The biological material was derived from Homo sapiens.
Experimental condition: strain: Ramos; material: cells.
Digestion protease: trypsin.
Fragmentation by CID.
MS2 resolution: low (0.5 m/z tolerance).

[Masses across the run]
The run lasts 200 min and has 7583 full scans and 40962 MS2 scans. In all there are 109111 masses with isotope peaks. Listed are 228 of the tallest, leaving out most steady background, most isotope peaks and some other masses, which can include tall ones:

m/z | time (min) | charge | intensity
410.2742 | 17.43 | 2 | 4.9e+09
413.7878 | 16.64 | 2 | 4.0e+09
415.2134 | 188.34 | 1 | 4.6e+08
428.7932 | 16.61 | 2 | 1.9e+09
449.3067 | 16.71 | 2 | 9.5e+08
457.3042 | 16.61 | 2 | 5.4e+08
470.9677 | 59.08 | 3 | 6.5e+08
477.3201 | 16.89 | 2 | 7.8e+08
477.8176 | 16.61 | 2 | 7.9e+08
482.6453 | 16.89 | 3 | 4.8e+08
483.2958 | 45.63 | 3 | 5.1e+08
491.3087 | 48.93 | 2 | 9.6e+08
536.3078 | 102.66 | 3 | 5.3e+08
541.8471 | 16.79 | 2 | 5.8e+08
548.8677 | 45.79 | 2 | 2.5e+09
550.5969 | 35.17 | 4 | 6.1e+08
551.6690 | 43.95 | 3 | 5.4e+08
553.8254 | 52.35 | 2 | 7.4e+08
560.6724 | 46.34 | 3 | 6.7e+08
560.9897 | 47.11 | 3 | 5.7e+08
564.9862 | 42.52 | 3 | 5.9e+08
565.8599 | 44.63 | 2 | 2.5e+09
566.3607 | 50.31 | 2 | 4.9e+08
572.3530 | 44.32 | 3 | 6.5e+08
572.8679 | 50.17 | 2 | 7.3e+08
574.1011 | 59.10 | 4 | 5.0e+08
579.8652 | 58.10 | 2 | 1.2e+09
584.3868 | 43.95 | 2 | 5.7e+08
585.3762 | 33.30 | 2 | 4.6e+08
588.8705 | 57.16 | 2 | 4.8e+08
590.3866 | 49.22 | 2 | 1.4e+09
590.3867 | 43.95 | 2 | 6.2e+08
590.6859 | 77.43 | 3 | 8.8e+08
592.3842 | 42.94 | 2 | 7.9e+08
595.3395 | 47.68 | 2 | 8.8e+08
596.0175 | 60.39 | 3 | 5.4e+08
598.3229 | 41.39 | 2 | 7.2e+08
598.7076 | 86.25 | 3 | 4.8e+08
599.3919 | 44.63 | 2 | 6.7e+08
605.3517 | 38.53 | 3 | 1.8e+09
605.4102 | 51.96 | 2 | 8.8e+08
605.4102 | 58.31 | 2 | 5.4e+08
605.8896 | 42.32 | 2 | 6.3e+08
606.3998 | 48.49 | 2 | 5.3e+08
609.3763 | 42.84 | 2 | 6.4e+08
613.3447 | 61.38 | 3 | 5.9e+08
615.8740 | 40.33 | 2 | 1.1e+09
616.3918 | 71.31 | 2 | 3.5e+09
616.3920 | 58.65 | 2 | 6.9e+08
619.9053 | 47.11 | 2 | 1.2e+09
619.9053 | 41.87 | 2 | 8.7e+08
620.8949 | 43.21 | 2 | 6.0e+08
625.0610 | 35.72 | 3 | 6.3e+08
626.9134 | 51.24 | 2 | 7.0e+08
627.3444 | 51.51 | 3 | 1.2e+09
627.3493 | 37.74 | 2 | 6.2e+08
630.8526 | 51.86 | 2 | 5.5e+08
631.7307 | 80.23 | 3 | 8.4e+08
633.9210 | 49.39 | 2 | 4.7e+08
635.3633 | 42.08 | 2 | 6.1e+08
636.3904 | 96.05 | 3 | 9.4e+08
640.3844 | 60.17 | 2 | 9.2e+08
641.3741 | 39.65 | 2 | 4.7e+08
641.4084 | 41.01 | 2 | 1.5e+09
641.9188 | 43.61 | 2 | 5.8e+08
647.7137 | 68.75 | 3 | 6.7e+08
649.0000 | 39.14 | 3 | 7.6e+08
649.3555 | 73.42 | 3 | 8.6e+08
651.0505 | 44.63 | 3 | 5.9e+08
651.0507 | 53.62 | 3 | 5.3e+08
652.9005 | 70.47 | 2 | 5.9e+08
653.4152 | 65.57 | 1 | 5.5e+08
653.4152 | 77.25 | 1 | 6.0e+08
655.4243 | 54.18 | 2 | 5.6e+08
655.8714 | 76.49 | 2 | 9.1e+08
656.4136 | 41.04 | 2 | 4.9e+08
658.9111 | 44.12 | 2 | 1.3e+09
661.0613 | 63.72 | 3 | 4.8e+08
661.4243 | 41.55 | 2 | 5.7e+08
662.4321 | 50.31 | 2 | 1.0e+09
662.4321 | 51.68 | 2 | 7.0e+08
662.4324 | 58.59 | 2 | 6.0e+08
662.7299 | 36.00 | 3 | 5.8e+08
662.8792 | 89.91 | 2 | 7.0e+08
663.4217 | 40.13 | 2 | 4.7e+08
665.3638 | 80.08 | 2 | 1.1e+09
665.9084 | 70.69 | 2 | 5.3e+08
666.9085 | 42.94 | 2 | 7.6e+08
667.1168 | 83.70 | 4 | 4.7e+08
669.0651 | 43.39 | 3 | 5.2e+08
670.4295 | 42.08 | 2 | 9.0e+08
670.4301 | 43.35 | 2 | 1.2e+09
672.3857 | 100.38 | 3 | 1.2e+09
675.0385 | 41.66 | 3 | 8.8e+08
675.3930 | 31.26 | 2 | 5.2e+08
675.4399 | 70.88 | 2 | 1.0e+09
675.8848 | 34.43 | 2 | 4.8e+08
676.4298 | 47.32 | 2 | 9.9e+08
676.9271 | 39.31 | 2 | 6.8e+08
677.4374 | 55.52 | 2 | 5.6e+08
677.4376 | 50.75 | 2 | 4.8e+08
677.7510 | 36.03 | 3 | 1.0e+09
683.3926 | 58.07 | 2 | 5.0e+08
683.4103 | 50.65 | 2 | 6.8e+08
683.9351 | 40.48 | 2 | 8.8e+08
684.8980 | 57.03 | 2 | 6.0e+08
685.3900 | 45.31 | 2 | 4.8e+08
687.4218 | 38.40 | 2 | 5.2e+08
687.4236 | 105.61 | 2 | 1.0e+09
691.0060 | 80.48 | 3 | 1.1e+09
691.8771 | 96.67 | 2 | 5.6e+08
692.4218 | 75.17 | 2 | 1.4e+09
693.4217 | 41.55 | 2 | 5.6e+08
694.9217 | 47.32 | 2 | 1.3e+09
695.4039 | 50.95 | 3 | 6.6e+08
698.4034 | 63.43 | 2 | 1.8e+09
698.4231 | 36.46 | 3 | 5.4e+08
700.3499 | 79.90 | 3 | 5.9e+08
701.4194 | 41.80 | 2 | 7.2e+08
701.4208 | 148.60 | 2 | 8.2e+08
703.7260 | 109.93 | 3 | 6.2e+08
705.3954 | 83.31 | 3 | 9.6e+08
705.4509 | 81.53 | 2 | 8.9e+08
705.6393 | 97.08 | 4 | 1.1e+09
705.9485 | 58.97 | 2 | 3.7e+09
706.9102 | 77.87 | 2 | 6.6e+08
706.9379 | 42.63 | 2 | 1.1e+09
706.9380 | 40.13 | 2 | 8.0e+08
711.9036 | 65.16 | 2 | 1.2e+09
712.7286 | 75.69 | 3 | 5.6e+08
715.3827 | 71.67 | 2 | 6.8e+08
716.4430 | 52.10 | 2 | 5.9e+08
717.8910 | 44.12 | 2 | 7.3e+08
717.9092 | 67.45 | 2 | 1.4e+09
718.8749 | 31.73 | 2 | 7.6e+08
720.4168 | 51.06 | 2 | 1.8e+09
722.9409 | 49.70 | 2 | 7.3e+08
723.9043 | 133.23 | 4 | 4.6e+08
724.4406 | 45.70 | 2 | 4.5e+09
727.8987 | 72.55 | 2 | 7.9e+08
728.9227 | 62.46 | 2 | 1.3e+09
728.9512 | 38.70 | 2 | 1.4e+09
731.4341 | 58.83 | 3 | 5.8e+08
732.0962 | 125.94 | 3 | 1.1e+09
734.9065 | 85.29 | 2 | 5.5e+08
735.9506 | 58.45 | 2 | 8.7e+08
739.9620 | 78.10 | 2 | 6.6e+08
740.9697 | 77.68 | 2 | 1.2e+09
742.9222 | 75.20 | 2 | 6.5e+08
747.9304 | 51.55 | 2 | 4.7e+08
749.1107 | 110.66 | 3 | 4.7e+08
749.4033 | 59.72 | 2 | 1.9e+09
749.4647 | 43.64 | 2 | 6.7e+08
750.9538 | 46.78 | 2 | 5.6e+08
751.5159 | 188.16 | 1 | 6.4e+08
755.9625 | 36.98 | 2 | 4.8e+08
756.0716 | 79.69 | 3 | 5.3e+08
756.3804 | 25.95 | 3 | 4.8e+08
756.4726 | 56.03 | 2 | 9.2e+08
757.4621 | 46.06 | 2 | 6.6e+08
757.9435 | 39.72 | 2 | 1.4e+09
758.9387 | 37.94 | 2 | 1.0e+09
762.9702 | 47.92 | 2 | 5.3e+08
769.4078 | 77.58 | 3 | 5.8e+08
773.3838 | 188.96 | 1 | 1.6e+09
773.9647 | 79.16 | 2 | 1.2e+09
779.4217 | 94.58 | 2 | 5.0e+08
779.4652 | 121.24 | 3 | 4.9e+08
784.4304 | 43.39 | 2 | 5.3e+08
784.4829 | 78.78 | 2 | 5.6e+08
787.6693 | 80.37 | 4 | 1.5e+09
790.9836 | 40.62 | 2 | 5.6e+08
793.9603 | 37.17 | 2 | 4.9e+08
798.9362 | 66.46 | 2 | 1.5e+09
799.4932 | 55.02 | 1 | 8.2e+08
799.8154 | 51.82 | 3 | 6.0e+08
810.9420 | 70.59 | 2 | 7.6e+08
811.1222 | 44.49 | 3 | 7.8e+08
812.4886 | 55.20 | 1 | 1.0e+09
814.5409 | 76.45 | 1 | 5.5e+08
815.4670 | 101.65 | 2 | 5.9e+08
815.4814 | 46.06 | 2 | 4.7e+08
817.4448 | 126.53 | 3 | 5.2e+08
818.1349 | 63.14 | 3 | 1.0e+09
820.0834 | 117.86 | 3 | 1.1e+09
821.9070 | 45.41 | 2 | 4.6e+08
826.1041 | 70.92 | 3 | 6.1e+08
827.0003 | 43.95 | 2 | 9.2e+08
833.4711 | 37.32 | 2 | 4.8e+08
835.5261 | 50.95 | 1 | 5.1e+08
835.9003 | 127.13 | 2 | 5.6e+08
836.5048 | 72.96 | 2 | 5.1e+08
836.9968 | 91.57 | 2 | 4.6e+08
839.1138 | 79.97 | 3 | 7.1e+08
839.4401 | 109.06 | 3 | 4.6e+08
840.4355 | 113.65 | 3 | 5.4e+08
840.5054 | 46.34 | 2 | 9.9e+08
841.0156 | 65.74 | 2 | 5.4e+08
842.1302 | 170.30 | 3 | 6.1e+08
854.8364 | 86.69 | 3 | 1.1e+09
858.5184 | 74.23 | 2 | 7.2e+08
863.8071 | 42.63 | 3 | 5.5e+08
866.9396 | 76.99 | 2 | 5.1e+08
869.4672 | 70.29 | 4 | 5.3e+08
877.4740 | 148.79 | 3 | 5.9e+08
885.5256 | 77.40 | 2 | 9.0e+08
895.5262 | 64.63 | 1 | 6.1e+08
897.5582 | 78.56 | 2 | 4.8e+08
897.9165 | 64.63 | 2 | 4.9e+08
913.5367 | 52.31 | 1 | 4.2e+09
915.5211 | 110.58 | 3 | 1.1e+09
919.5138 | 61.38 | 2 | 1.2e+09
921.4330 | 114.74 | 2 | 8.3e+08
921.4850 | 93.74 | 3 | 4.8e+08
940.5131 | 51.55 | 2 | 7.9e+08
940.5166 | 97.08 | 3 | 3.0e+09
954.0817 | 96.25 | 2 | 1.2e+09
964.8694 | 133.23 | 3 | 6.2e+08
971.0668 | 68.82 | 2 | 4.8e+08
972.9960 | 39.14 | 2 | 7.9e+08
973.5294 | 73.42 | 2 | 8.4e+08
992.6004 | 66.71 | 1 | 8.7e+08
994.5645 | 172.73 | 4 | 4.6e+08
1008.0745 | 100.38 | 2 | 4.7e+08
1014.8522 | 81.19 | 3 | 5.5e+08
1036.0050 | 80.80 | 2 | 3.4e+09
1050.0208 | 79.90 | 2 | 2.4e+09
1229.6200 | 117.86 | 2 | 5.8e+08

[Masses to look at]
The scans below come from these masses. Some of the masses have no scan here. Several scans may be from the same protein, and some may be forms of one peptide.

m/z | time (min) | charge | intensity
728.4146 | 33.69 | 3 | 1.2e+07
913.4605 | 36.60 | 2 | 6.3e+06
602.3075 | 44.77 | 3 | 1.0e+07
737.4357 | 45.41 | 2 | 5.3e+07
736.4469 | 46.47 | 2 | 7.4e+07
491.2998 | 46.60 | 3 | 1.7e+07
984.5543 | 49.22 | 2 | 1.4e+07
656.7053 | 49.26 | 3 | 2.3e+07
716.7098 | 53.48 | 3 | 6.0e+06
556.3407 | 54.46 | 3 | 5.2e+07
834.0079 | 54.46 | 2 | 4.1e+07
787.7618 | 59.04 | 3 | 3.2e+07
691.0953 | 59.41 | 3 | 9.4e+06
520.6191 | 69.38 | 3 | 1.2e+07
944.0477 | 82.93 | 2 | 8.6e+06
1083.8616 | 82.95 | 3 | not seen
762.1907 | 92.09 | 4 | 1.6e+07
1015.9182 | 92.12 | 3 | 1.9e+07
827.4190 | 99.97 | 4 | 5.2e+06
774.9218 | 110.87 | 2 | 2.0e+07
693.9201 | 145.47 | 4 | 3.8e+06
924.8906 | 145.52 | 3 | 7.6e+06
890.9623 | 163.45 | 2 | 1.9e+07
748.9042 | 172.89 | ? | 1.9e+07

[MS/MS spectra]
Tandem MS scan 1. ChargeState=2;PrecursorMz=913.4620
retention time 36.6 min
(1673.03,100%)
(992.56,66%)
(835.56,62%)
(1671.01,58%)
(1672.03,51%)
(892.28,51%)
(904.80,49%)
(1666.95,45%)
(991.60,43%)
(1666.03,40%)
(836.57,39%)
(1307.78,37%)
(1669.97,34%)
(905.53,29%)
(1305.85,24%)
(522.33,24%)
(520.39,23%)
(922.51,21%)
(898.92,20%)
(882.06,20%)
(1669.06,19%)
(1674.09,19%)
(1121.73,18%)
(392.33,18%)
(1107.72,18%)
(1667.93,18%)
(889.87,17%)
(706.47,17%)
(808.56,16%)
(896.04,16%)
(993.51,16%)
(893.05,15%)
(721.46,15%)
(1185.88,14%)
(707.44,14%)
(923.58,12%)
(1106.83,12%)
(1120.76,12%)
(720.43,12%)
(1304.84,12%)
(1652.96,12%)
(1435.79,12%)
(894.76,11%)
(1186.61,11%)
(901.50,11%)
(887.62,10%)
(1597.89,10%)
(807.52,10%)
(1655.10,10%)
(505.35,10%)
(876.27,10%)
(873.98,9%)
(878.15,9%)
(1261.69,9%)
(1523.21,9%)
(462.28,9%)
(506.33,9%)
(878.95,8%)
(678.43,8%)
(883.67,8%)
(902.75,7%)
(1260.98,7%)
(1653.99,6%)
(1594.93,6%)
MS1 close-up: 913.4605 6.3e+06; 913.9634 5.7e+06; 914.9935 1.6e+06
Explained peaks: 522.33 y4, 720.43 y6, 807.52 y7, 991.60 y9, 392.33 b1, 520.39 b2, 706.47 b3, 835.56 b4, 922.51 b5, 1304.84 b9, 505.35 y4-NH3, 905.53 b5-NH3, 1186.61 b8-NH3, 678.43 a3, 904.80 precursor-H2O^2+, 836.57 b4 13C, 923.58 b5 13C
Ranked matches:
1. (tmtpro)-SQWESPSPTPSYR | secure, 99%
Protein: Pre-mRNA-splicing factor ATP-dependent RNA helicase PRP16 (DHX38, Q92620)

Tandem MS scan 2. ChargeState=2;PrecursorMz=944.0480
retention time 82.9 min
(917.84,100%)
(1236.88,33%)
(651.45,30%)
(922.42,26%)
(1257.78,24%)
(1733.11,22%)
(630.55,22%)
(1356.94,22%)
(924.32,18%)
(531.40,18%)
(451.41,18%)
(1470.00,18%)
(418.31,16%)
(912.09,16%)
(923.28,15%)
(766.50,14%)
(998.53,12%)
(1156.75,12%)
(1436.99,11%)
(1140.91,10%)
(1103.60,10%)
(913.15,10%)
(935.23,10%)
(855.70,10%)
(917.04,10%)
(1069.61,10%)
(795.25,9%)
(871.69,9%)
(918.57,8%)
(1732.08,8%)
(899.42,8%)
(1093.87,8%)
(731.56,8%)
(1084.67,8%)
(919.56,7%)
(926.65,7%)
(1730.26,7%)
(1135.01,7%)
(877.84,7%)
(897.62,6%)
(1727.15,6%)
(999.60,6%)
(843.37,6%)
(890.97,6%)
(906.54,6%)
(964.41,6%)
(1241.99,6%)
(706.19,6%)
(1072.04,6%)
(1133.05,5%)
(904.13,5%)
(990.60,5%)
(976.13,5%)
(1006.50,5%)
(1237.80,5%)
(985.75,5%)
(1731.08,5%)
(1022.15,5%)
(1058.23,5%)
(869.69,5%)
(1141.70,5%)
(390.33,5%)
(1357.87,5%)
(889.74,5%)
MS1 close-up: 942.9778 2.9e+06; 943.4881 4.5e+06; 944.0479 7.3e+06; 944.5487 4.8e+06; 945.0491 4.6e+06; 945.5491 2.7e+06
Explained peaks: 451.41 y1, 651.45 y3, 766.50 y4, 897.62 y5, 998.53 y6, 1069.61 y7, 1156.75 y8, 1257.78 y9, 1356.94 y10, 1470.00 y11, 418.31 b1, 531.40 b2, 630.55 b3, 731.56 b4, 889.74 b6, 990.60 b7, 1236.88 b9, 1436.99 b11, 871.69 b6-H2O, 1103.60 b8-H2O, 390.33 a1, 935.23 precursor-H2O^2+, 999.60 y6 13C, 1237.80 b9 13C, 1357.87 y10 13C
Ranked matches:
1. (tmtpro)-LIVTSATMDAEK(tmtpro) | secure, 99%
Protein: Pre-mRNA-splicing factor ATP-dependent RNA helicase PRP16 (DHX38, Q92620)

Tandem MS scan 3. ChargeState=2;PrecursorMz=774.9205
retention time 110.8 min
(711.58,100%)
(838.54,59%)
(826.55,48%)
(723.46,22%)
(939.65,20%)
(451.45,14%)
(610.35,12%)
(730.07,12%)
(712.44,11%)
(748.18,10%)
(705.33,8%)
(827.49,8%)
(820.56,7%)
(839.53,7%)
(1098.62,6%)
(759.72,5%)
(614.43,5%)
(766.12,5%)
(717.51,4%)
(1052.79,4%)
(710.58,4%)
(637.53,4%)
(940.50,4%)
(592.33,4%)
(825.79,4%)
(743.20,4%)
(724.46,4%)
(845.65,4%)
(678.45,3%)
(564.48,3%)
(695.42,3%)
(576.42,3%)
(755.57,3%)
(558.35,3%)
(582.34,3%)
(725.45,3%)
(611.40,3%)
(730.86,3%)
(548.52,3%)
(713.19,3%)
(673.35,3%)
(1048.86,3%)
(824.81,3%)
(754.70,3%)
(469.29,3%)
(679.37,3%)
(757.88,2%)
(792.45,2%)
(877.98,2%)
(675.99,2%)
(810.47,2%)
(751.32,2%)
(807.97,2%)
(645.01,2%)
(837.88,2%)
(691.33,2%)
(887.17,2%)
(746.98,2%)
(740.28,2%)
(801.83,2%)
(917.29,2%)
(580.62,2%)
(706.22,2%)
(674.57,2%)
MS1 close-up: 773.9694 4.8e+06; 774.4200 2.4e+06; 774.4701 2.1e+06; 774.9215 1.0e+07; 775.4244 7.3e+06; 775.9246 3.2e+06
Explained peaks: 451.45 y1, 614.43 y2, 711.58 y3, 826.55 y4, 939.65 y5, 1052.79 y6, 610.35 b5, 723.46 b6, 838.54 b7, 1098.62 b9, 592.33 b5-H2O, 705.33 b6-H2O, 820.56 b7-H2O, 469.29 a4, 611.40 b5 13C, 706.22 b6-H2O 13C, 712.44 y3 13C, 724.46 b6 13C, 827.49 y4 13C, 839.53 b7 13C, 940.50 y5 13C
Ranked matches:
1. FSDFLLDPYK(tmtpro) | secure, 99%
Protein: Tyrosine-protein kinase BAZ1B (BAZ1B, Q9UIG0)

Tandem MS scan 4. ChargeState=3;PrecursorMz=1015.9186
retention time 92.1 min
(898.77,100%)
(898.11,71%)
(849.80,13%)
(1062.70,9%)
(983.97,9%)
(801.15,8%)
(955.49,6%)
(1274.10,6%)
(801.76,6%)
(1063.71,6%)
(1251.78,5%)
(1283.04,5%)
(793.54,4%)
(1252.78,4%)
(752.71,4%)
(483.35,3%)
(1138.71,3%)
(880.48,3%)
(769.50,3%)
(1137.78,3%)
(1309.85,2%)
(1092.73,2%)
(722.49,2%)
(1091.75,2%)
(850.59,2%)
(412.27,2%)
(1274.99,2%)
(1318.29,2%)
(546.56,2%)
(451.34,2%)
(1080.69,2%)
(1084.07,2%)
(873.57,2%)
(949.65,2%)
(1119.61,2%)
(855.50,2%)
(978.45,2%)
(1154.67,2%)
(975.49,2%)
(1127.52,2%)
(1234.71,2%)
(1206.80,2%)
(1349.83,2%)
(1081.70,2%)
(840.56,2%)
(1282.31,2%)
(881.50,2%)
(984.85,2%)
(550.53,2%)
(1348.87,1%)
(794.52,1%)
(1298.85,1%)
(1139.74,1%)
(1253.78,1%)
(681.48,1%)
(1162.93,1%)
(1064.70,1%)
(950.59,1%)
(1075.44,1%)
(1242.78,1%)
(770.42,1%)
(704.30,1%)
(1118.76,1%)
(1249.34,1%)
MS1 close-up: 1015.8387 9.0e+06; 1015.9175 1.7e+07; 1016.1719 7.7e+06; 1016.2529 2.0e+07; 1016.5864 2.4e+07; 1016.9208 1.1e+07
Explained peaks: 451.34 y1, 1309.85 y6, 752.71 y8^2+, 801.15 y9^2+, 849.80 y10^2+, 898.11 y11^2+, 955.49 y12^2+, 983.97 y13^2+, 1084.07 y15^2+, 412.27 b4, 483.35 b5, 722.49 b8, 793.54 b9, 880.48 b10, 1080.69 b12, 1137.78 b13, 1251.78 b14, 1062.70 b12-H2O, 794.52 b9 13C, 881.50 b10 13C, 1063.71 b12-H2O 13C, 1081.70 b12 13C, 1252.78 b14 13C
Ranked matches:
1. (ac)-AAQVAPAAASSLGNPPPPPPSELK(tmtpro)K(tmtpro) | secure, 99%
Protein: AT-rich interactive domain-containing protein 1A (ARID1A, O14497)

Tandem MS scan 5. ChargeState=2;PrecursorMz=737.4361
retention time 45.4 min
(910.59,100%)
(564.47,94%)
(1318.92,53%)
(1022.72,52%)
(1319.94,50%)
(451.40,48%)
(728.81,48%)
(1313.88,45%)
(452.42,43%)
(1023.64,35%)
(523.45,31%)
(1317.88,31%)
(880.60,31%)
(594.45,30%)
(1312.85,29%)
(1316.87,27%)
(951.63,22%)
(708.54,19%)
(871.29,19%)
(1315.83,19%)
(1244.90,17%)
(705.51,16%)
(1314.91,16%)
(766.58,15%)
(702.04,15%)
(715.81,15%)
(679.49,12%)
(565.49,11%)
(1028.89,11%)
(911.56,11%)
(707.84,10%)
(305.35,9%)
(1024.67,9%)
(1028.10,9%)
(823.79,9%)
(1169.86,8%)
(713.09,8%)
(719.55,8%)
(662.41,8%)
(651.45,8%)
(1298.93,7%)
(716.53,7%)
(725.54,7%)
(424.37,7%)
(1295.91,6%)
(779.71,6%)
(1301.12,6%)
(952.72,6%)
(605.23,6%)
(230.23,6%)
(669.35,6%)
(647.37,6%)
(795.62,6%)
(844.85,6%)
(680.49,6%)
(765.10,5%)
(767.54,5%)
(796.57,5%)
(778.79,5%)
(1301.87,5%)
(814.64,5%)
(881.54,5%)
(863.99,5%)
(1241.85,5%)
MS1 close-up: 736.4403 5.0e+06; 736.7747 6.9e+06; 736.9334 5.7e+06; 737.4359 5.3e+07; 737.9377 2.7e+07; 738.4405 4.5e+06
Explained peaks: 451.40 y1, 564.47 y2, 679.49 y3, 766.58 y4, 880.60 y5, 951.63 y6, 1022.72 y7, 523.45 b2, 594.45 b3, 708.54 b4, 795.62 b5, 910.59 b6, 662.41 y3-NH3, 424.37 a1, 728.81 precursor-H2O^2+, 565.49 y2 13C, 881.54 y5 13C, 911.56 b6 13C, 952.72 y6 13C
Ranked matches:
1. (tmtpro)-FAANSDLK(tmtpro) | secure, 99%
Protein: ADP-dependent glucokinase (ADPGK, Q9BRR6)

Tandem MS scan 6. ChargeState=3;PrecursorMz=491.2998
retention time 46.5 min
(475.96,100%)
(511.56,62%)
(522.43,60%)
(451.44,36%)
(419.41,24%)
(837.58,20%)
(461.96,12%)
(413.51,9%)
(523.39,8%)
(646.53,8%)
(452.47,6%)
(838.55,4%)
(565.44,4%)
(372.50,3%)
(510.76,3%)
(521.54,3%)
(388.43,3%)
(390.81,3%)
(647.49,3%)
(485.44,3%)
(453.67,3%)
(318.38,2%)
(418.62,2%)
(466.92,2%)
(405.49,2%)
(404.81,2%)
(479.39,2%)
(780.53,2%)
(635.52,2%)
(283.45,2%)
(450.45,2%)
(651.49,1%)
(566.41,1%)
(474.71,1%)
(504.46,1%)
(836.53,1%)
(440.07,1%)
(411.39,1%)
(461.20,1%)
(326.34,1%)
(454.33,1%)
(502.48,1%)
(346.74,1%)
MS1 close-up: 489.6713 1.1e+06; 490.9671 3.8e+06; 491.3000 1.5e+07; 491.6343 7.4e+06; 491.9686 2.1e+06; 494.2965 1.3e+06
Explained peaks: 451.44 y1, 522.43 y2, 318.38 y3^2+, 390.81 b4^2+, 837.58 b5, 419.41 b5^2+, 511.56 b7^2+, 485.44 precursor-H2O^3+, 452.47 y1 13C, 838.55 b5 13C
Ranked matches:
1. (tmtpro)-AFQEGIAK(tmtpro) | secure, 99%
Protein: Tyrosine-protein kinase BAZ1B (BAZ1B, Q9UIG0)

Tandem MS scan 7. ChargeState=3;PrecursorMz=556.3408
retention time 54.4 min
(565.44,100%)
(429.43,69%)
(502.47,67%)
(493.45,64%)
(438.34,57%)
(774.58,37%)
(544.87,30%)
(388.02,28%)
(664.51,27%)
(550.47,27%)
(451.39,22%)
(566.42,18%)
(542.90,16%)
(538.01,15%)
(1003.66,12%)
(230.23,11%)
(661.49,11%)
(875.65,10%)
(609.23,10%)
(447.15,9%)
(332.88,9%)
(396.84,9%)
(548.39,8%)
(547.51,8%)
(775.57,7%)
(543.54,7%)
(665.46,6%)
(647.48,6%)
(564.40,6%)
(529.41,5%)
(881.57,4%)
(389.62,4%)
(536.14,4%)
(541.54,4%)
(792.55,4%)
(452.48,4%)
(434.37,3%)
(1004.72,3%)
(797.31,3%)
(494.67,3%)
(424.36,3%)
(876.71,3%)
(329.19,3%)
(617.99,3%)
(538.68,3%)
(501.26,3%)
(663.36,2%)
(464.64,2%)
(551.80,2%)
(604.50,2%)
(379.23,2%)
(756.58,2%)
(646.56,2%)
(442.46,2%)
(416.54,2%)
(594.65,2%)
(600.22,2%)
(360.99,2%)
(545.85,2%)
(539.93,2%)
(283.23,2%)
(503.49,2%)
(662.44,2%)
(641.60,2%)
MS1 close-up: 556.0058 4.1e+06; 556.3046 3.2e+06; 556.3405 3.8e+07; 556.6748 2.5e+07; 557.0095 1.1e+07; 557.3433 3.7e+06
Explained peaks: 451.39 y1, 565.44 y2, 664.51 y3, 332.88 y3^2+, 792.55 y4, 396.84 y4^2+, 447.15 y5^2+, 547.51 b2, 604.50 b3, 661.49 b4, 388.02 b5^2+, 875.65 b6, 438.34 b6^2+, 1003.66 b7, 502.47 b7^2+, 548.39 y2-NH3, 646.56 y3-H2O, 647.48 y3-NH3, 529.41 b2-H2O, 756.58 b5-H2O, 429.43 b6-H2O^2+, 493.45 b7-H2O^2+, 542.90 b8-H2O^2+, 609.23 b9^2+ or y9-NH3^2+, 774.58 b5 or y4-H2O, 550.47 precursor-H2O^3+, 452.48 y1 13C, 566.42 y2 13C, 662.44 b4 13C, 665.46 y3 13C, 876.71 b6 13C, 1004.72 b7 13C
Ranked matches:
1. (tmtpro)-EIGGLTQVNK(tmtpro) | secure, 99%
Protein: AT-rich interactive domain-containing protein 1A (ARID1A, O14497)

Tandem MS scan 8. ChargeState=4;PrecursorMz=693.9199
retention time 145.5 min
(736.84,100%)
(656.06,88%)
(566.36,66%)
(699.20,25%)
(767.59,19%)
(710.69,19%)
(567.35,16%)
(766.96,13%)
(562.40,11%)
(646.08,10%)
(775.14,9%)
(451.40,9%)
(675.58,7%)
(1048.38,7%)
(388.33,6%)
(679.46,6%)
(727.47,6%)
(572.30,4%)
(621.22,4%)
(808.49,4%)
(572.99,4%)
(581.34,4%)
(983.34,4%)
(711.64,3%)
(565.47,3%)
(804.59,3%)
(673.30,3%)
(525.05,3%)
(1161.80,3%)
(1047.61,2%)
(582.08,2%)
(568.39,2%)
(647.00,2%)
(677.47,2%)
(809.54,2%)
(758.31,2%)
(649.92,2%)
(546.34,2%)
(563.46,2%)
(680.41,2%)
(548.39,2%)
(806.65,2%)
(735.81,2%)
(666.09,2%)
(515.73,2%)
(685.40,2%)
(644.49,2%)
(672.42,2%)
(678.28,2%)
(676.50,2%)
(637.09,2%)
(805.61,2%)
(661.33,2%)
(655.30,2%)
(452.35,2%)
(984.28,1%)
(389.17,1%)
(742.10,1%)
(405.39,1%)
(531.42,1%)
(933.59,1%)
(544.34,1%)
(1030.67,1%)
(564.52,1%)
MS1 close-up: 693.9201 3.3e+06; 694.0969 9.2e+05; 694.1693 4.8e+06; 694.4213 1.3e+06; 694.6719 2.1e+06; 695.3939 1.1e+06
Explained peaks: 451.40 y1, 566.36 y2, 679.46 y3, 808.49 y4, 677.47 y6^2+, 581.34 b8^2+, 646.08 b9^2+, 766.96 b11^2+, 983.34 b12^2+, 1047.61 b13^2+, 548.39 y2-H2O, 804.59 a5, 710.69 b10^2+ or y13^3+, 452.35 y1 13C, 567.35 y2 13C, 680.41 y3 13C, 809.54 y4 13C
Ranked matches:
1. (tmtpro)-LILSTDTLEELK(tmtpro)EIDK(tmtpro) | secure, 99%
Protein: Ubiquinol-cytochrome c reductase complex assembly factor 2 (UQCC2, Q9BRT2)

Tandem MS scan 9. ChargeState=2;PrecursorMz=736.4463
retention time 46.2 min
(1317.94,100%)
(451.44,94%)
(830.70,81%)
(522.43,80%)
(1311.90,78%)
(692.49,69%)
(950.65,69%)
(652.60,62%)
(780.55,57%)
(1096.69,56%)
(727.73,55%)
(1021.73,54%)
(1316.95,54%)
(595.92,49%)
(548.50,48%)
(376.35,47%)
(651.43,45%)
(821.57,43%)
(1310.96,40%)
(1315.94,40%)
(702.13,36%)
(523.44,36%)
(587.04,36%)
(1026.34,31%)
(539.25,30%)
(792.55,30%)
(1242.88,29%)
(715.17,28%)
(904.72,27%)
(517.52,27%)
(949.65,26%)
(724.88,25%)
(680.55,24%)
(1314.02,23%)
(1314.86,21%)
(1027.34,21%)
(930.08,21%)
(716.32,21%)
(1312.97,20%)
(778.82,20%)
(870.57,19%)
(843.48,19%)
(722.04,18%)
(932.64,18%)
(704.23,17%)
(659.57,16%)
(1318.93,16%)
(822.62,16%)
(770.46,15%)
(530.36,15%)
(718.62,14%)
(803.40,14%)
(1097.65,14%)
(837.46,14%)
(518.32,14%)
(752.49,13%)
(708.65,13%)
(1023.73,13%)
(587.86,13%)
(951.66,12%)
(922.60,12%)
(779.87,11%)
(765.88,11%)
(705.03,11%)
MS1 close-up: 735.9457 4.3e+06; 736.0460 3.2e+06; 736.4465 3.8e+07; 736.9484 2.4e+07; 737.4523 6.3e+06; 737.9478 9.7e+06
Same neutral mass as scan 6, at another charge and at about the same time. The peaks in common include that scan's b5, y1 and y2.
Explained peaks: 451.44 y1, 522.43 y2, 692.49 y4, 821.57 y5, 949.65 y6, 1096.69 y7, 376.35 b1, 651.43 b3, 780.55 b4, 837.46 b5, 950.65 b6, 1021.73 b7, 752.49 a4, 922.60 a6, 932.64 b6-H2O or y6-NH3, 727.73 precursor-H2O^2+, 822.62 y5 13C, 951.66 b6 13C, 1097.65 y7 13C
Ranked matches:
1. (tmtpro)-AFQEGIAK(tmtpro) | secure, 99%
Protein: Tyrosine-protein kinase BAZ1B (BAZ1B, Q9UIG0)

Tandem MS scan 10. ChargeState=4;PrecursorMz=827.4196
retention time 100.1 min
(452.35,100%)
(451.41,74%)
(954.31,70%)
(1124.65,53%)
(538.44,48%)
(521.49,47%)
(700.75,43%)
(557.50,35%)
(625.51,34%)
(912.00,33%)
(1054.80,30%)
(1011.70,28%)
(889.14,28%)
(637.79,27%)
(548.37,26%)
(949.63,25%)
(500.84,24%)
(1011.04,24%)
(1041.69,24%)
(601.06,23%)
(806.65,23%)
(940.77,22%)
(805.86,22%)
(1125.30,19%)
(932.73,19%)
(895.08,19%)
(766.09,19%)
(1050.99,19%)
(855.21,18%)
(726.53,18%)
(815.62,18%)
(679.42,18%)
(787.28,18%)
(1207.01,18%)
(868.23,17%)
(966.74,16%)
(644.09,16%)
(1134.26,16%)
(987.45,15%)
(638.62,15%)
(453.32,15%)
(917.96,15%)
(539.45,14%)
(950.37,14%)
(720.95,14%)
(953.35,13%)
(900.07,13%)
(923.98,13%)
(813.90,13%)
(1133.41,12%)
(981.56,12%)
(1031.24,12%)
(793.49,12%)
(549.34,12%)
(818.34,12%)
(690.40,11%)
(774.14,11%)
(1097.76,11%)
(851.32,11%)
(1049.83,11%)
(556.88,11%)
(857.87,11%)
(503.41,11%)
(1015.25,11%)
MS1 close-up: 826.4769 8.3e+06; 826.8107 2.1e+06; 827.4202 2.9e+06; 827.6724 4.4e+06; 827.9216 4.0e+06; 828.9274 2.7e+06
Explained peaks: 451.41 y1, 538.44 y2, 625.51 y3, 726.53 y4, 1041.69 y7, 644.09 y10^2+, 679.42 y11^2+, 815.62 y14^2+, 889.14 y15^2+, 932.73 y16^2+, 1097.76 y19^2+, 452.35 b1, 868.23 b13^2+, 1011.04 b16^2+, 1054.80 b17^2+, 966.74 b15-H2O^2+, 1124.65 b19-H2O^2+, 521.49 a2 or y7^2+, 453.32 b1 13C, 539.45 y2 13C
Ranked matches:
1. (tmtpro)-FPPPQELSQDSFGSQASSAPSMTSSK(tmtpro) | secure, 99%
Protein: AT-rich interactive domain-containing protein 1A (ARID1A, O14497)

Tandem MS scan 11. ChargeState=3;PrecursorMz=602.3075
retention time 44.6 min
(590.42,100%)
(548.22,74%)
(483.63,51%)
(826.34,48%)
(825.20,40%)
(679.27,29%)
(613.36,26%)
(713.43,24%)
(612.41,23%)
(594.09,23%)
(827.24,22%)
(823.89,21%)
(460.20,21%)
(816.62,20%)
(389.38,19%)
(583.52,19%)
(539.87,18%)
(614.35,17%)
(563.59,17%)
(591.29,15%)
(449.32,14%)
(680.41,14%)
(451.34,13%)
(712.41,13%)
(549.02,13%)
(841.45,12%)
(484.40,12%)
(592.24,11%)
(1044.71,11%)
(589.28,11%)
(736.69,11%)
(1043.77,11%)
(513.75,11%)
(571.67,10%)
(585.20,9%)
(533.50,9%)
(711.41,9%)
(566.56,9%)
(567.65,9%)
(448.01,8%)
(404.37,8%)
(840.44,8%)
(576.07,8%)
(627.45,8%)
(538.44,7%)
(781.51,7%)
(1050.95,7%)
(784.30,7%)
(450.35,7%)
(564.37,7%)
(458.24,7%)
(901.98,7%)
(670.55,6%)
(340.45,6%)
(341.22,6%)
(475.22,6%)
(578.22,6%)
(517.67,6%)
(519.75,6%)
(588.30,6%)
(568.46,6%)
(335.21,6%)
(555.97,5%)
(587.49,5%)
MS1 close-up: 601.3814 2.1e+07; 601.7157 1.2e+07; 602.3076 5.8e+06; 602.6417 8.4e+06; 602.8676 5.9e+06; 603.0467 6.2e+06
Explained peaks: 335.21 y2, 449.32 y3, 612.41 y4, 711.41 y5, 840.44 y6, 483.63 b6^2+, 548.22 b7^2+, 679.27 b9^2+ or b3
Ranked matches:
1. (tmtpro)-QVFTNAEVYNC(cam)R | probable, 90%
Protein: Tyrosine-protein kinase BAZ1B (BAZ1B, Q9UIG0)

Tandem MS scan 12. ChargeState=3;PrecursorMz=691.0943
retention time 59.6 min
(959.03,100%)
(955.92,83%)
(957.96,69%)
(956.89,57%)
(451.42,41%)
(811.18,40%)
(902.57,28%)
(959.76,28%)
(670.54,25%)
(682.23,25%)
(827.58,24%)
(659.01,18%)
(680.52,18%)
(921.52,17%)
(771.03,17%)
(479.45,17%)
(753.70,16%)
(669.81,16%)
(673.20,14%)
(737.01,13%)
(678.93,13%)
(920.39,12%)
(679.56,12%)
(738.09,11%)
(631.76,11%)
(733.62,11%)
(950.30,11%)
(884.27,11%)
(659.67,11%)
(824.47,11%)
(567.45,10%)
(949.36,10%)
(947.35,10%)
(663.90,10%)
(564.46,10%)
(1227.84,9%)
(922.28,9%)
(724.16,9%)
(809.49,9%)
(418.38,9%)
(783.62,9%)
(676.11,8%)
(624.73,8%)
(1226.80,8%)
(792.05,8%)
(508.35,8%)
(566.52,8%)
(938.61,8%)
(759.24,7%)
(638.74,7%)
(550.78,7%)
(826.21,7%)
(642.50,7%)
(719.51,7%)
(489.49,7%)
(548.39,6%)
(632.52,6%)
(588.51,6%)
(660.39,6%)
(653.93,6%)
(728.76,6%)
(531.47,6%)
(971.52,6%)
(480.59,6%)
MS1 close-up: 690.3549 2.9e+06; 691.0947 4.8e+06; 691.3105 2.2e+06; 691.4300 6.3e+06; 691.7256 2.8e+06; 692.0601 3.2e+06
Explained peaks: 451.42 y1, 566.52 y2, 680.52 y3, 809.49 y4, 938.61 y5, 792.05 y8^2+, 827.58 y9^2+, 418.38 b1, 588.51 b3, 567.45 b5^2+, 753.70 b8^2+, 811.18 b9^2+, 548.39 y2-H2O
Ranked matches:
1. (tmtpro)-LAVLK(tmtpro)EENDK(tmtpro) | secure, 99%
Protein: Tyrosine-protein kinase BAZ1B (BAZ1B, Q9UIG0)

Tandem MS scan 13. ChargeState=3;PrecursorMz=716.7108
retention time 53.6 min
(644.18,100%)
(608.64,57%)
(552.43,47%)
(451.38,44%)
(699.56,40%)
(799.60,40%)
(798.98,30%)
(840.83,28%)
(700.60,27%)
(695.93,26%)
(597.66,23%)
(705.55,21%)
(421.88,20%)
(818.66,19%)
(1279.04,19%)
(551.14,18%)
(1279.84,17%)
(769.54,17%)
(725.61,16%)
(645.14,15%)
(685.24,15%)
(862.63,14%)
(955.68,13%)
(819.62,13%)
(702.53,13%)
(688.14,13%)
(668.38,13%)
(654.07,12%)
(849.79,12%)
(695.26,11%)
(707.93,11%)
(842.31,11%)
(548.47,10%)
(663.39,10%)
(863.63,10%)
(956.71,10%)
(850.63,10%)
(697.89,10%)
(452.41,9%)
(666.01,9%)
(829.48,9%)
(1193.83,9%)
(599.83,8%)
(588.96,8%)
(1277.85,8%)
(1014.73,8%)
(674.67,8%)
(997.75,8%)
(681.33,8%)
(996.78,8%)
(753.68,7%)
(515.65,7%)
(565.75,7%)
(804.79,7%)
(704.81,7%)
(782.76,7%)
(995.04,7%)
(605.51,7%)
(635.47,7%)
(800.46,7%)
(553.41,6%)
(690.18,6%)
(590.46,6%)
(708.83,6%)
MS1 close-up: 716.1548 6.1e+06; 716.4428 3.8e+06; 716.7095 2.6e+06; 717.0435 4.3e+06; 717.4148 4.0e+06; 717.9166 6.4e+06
Explained peaks: 451.38 y1, 552.43 y2, 699.56 y3, 862.63 y4, 666.01 y9^2+, 818.66 b4, 551.14 b7^2+, 608.64 b8^2+, 644.18 b9^2+, 725.61 b10^2+, 798.98 b11^2+, 849.79 b12^2+, 452.41 y1 13C, 553.41 y2 13C, 819.62 b4 13C
Ranked matches:
1. (tmtpro)-HFNDPNADAYFTK(tmtpro) | secure, 99%
Protein: PAN2-PAN3 deadenylation complex subunit PAN3 (PAN3, Q58A45)

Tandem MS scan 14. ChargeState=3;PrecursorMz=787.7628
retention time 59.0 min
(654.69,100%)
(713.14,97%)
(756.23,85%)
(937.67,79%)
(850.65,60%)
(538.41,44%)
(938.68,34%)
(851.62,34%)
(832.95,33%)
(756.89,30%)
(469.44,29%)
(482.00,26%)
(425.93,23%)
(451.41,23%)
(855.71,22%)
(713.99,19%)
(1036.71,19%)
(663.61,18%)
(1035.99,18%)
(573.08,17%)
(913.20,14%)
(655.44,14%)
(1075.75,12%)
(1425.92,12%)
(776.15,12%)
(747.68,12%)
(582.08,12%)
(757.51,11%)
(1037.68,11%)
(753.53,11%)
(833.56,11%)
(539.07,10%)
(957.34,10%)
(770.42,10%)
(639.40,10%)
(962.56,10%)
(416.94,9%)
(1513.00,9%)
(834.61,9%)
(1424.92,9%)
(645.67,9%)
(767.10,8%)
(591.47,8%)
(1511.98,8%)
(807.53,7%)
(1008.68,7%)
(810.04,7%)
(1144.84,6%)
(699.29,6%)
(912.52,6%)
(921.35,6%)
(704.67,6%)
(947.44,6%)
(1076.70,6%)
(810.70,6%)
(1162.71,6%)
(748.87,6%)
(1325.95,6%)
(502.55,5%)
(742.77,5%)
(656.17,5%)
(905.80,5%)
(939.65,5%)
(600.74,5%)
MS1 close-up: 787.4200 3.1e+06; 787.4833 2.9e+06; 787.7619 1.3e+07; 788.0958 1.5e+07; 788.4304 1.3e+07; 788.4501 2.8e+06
Explained peaks: 451.41 y1, 639.40 y3, 753.53 y4, 850.65 y5, 425.93 y5^2+, 937.67 y6, 469.44 y6^2+, 1036.71 y7, 600.74 y8^2+, 591.47 b3, 962.56 b8, 482.00 b8^2+, 1075.75 b9, 1162.71 b10, 582.08 b10^2+, 1325.95 b11, 663.61 b11^2+, 1424.92 b12, 713.14 b12^2+, 1511.98 b13, 833.56 y5-NH3, 502.55 b2-H2O, 573.08 b10-H2O^2+, 654.69 b11-H2O^2+, 747.68 b13-H2O^2+, 538.41 y2 or b9^2+, 756.23 b13^2+ or y12-NH3^2+, 851.62 y5 13C, 938.68 y6 13C, 1037.68 y7 13C, 1076.70 b9 13C
Ranked matches:
1. (tmtpro)-SQAN(deam)GAGALSYVSPNTSK(tmtpro) | probable, 90%
Protein: Poly(A)-specific ribonuclease PARN (PARN, O95453)

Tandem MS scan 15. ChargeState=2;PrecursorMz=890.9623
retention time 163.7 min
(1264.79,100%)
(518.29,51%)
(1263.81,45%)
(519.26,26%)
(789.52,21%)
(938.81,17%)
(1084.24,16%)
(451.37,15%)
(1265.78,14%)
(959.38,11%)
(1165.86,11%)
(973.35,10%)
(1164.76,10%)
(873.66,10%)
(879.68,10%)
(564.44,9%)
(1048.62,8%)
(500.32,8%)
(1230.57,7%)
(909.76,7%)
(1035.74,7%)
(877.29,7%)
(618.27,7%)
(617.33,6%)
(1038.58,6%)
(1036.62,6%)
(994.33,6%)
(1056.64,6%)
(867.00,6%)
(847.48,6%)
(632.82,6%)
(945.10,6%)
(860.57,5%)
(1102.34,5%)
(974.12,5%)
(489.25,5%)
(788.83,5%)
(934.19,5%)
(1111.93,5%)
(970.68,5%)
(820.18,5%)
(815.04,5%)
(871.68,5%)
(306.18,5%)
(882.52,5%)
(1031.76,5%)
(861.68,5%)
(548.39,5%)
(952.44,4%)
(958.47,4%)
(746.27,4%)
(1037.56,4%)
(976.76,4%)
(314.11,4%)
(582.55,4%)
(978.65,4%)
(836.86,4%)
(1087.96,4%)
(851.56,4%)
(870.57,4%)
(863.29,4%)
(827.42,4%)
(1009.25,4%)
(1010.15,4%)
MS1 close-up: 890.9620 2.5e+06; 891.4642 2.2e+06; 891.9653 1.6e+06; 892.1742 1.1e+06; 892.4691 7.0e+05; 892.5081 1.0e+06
Explained peaks: 306.18 y2, 518.29 y4, 617.33 y5, 1035.74 b7, 1164.76 b8, 1263.81 b9, 500.32 y4-H2O, 870.57 b6-H2O, 860.57 a6
Ranked matches:
1. (tmtpro)-NSPATLFEVPDTW | probable, 90%
Protein: Poly(A)-specific ribonuclease PARN (PARN, O95453)

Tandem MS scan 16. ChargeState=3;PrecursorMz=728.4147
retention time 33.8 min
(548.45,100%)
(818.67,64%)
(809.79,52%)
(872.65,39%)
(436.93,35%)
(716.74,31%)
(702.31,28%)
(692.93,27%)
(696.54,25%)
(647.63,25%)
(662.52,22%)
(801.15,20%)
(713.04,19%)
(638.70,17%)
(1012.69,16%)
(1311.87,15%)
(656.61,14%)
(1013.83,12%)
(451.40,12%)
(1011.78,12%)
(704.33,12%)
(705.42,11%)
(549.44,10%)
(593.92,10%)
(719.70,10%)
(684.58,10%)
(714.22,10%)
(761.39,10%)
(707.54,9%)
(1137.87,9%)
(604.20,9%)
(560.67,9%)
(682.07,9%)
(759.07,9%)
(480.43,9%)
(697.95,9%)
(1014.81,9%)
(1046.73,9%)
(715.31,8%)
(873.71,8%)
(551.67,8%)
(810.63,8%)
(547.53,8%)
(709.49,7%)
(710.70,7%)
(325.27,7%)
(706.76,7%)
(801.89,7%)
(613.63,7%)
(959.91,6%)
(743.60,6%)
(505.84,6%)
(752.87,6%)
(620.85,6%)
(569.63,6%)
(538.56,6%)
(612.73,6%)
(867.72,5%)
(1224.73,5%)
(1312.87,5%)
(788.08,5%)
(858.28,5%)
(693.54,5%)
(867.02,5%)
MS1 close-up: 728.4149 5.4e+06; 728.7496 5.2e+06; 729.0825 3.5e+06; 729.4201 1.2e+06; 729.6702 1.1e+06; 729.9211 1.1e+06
Explained peaks: 451.40 y1, 548.45 y2, 662.52 y3, 872.65 y5, 436.93 y5^2+, 480.43 y6^2+, 1046.73 y7, 569.63 b8^2+, 1224.73 b9, 1311.87 b10, 656.61 b10^2+, 761.39 b12^2+, 818.67 b13^2+, 867.02 b14^2+, 647.63 b10-H2O^2+, 809.79 b13-H2O^2+, 549.44 y2 13C, 873.71 y5 13C, 1312.87 b10 13C
Ranked matches:
1. SK(tmtpro)TDNSSLSSPLNPK(tmtpro) | favoured, 75%
2. another sequence or form | outside chance, 25%
Protein: Tyrosine-protein kinase BAZ1B (BAZ1B, Q9UIG0), if the peptide is right

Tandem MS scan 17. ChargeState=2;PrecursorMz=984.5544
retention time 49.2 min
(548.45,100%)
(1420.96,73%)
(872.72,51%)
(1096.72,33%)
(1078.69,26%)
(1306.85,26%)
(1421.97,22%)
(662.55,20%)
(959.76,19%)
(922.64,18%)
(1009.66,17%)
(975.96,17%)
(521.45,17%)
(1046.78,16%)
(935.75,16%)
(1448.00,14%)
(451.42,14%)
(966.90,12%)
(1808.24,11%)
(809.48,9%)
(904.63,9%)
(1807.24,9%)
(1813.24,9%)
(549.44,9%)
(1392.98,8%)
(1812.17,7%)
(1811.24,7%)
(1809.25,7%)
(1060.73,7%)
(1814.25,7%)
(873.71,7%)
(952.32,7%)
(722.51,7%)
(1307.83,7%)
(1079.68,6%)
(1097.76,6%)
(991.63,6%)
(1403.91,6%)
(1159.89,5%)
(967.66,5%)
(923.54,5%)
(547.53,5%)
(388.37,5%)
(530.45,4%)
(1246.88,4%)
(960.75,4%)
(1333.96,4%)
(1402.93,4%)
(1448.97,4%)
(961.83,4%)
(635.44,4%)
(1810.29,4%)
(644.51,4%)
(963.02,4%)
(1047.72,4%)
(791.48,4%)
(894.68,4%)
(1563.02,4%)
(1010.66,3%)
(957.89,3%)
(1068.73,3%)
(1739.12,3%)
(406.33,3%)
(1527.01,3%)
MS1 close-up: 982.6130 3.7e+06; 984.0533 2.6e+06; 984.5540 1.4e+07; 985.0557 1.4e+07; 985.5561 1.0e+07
Explained peaks: 451.42 y1, 548.45 y2, 662.55 y3, 872.72 y5, 959.76 y6, 1046.78 y7, 1159.89 y8, 1246.88 y9, 1333.96 y10, 1448.00 y11, 1563.02 y12, 406.33 b1, 521.45 b2, 635.44 b3, 722.51 b4, 809.48 b5, 922.64 b6, 1009.66 b7, 1096.72 b8, 1306.85 b10, 1420.96 b11, 530.45 y2-H2O, 644.51 y3-H2O, 791.48 b5-H2O, 904.63 b6-H2O, 991.63 b7-H2O, 1078.69 b8-H2O, 1402.93 b11-H2O, 1403.91 b11-NH3, 894.68 a6, 1068.73 a8, 975.96 precursor-H2O^2+, 549.44 y2 13C, 873.71 y5 13C, 923.54 b6 13C, 960.75 y6 13C, 1010.66 b7 13C, 1047.72 y7 13C, 1097.76 b8 13C, 1307.83 b10 13C, 1421.97 b11 13C, 1448.97 y11 13C
Ranked matches:
1. (tmtpro)-TDNSSLSSPLNPK(tmtpro) | secure, 99%
Protein: Tyrosine-protein kinase BAZ1B (BAZ1B, Q9UIG0)

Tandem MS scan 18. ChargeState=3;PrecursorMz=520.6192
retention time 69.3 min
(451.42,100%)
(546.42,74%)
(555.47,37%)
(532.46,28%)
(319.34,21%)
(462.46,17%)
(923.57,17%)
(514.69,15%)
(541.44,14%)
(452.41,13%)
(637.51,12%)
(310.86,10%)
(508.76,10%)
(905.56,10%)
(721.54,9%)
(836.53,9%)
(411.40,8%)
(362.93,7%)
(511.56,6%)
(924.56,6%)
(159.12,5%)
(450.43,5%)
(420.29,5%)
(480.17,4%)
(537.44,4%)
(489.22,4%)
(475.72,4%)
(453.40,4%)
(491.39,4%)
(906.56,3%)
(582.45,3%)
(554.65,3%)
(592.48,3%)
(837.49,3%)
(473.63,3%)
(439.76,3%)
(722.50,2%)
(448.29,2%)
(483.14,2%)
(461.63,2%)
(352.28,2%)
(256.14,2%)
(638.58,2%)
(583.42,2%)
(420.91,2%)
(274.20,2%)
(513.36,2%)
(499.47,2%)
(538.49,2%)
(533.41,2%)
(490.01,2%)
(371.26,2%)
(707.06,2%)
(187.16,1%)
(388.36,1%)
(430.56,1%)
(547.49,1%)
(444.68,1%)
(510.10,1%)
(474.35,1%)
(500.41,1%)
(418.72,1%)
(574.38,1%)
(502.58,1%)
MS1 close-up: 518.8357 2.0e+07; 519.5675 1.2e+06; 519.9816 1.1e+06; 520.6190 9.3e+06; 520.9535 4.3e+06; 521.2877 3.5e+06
Explained peaks: 451.42 y1, 637.51 y2, 319.34 y2^2+, 362.93 y3^2+, 420.29 y4^2+, 491.39 b1, 592.48 b2, 721.54 b3, 836.53 b4, 923.57 b5, 462.46 b5^2+, 555.47 b6^2+, 411.40 y4-H2O^2+, 905.56 b5-H2O, 546.42 b6-H2O^2+, 514.69 precursor-H2O^3+, 159.12 imm W, 452.41 y1 13C, 638.58 y2 13C, 722.50 b3 13C, 837.49 b4 13C, 906.56 b5-H2O 13C, 924.56 b5 13C
Ranked matches:
1. (tmtpro)-WTEDSWK(tmtpro) | secure, 99%
Protein: Poly(A)-specific ribonuclease PARN (PARN, O95453)

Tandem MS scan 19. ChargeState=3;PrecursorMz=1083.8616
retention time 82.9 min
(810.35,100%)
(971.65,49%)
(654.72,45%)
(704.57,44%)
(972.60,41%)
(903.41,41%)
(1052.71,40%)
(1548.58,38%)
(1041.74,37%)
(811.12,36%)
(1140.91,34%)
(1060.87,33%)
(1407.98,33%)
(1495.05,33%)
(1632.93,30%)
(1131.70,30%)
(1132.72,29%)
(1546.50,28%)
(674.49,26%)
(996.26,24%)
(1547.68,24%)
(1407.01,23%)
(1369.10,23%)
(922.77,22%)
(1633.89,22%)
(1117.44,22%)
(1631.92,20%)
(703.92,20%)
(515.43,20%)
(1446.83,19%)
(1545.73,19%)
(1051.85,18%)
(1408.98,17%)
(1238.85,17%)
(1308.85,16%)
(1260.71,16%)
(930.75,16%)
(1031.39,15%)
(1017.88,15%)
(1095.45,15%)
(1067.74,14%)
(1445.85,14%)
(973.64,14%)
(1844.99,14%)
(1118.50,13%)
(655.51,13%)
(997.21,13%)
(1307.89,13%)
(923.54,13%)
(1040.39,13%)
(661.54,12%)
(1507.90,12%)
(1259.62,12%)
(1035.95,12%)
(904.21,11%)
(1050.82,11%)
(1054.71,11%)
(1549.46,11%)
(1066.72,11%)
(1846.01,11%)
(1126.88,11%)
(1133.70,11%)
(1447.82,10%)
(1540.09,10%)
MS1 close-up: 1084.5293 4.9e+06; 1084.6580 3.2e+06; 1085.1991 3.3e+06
Explained peaks: 515.43 y5, 971.65 y9, 1131.70 y10, 1259.62 y11, 1445.85 y12, 1631.92 y14, 922.77 y16^2+, 1307.89 b8, 654.72 b8^2+, 1407.01 b9, 810.35 b11^2+, 903.41 b13^2+, 996.26 b14^2+, 1407.98 b21-H2O^2+
Ranked matches:
1. (tmtpro)-C(cam)LRPALYEVPDGEWQC(cam)PAC(cam)QPATAR | probable, 85%
2. another sequence or form | outside chance, 15%
Protein: Tyrosine-protein kinase BAZ1B (BAZ1B, Q9UIG0)

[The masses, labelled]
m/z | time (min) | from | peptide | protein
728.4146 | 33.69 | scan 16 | SK(tmtpro)TDNSSLSSPLNPK(tmtpro) (uncertain) | BAZ1B, if the peptide is right
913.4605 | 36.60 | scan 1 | (tmtpro)-SQWESPSPTPSYR | DHX38
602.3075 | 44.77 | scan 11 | (tmtpro)-QVFTNAEVYNC(cam)R | BAZ1B
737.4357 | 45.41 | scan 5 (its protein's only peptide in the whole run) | (tmtpro)-FAANSDLK(tmtpro) | ADPGK (rests on one peptide)
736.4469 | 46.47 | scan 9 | (tmtpro)-AFQEGIAK(tmtpro) | BAZ1B
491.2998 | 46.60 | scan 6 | (tmtpro)-AFQEGIAK(tmtpro) | BAZ1B
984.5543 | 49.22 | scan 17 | (tmtpro)-TDNSSLSSPLNPK(tmtpro) | BAZ1B
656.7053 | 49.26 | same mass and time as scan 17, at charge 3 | (tmtpro)-TDNSSLSSPLNPK(tmtpro) | BAZ1B
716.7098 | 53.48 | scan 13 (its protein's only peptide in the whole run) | (tmtpro)-HFNDPNADAYFTK(tmtpro) | PAN3 (rests on one peptide)
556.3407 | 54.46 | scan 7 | (tmtpro)-EIGGLTQVNK(tmtpro) | ARID1A
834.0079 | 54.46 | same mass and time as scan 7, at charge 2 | (tmtpro)-EIGGLTQVNK(tmtpro) | ARID1A
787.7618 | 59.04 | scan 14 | (tmtpro)-SQAN(deam)GAGALSYVSPNTSK(tmtpro) | PARN
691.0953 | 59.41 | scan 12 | (tmtpro)-LAVLK(tmtpro)EENDK(tmtpro) | BAZ1B
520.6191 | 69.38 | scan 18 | (tmtpro)-WTEDSWK(tmtpro) | PARN
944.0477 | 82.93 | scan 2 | (tmtpro)-LIVTSATMDAEK(tmtpro) | DHX38
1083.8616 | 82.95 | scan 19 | (tmtpro)-C(cam)LRPALYEVPDGEWQC(cam)PAC(cam)QPATAR | BAZ1B
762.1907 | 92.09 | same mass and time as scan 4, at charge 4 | (ac)-AAQVAPAAASSLGNPPPPPPSELK(tmtpro)K(tmtpro) | ARID1A
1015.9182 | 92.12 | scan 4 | (ac)-AAQVAPAAASSLGNPPPPPPSELK(tmtpro)K(tmtpro) | ARID1A
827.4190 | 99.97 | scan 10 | (tmtpro)-FPPPQELSQDSFGSQASSAPSMTSSK(tmtpro) | ARID1A
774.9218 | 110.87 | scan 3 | FSDFLLDPYK(tmtpro) | BAZ1B
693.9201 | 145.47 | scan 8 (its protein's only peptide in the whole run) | (tmtpro)-LILSTDTLEELK(tmtpro)EIDK(tmtpro) | UQCC2 (rests on one peptide)
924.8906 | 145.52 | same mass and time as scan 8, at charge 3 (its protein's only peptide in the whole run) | (tmtpro)-LILSTDTLEELK(tmtpro)EIDK(tmtpro) | UQCC2 (rests on one peptide)
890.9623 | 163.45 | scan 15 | (tmtpro)-NSPATLFEVPDTW | PARN
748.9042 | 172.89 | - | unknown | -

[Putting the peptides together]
- Scans 1 and 2: 2 peptides of Pre-mRNA-splicing factor ATP-dependent RNA helicase PRP16 (DHX38, Q92620). These scans cover residues 228-240 and 680-691 of its 1227 residues.
- Scans 3, 6, 9, 11, 12, 17 and 19: 6 peptides of Tyrosine-protein kinase BAZ1B (BAZ1B, Q9UIG0). These scans cover residues 288-297, 323-335, 781-790, 886-893, 1213-1237 and 1410-1421 of its 1483 residues. Scan 16 may belong here too.
- Scans 4, 7 and 10: 3 peptides of AT-rich interactive domain-containing protein 1A (ARID1A, O14497). These scans cover residues 2-26, 597-622 and 1060-1069 of its 2285 residues.
- Scans 14, 15 and 18: 3 peptides of Poly(A)-specific ribonuclease PARN (PARN, O95453). These scans cover residues 151-168, 526-532 and 627-639 of its 639 residues.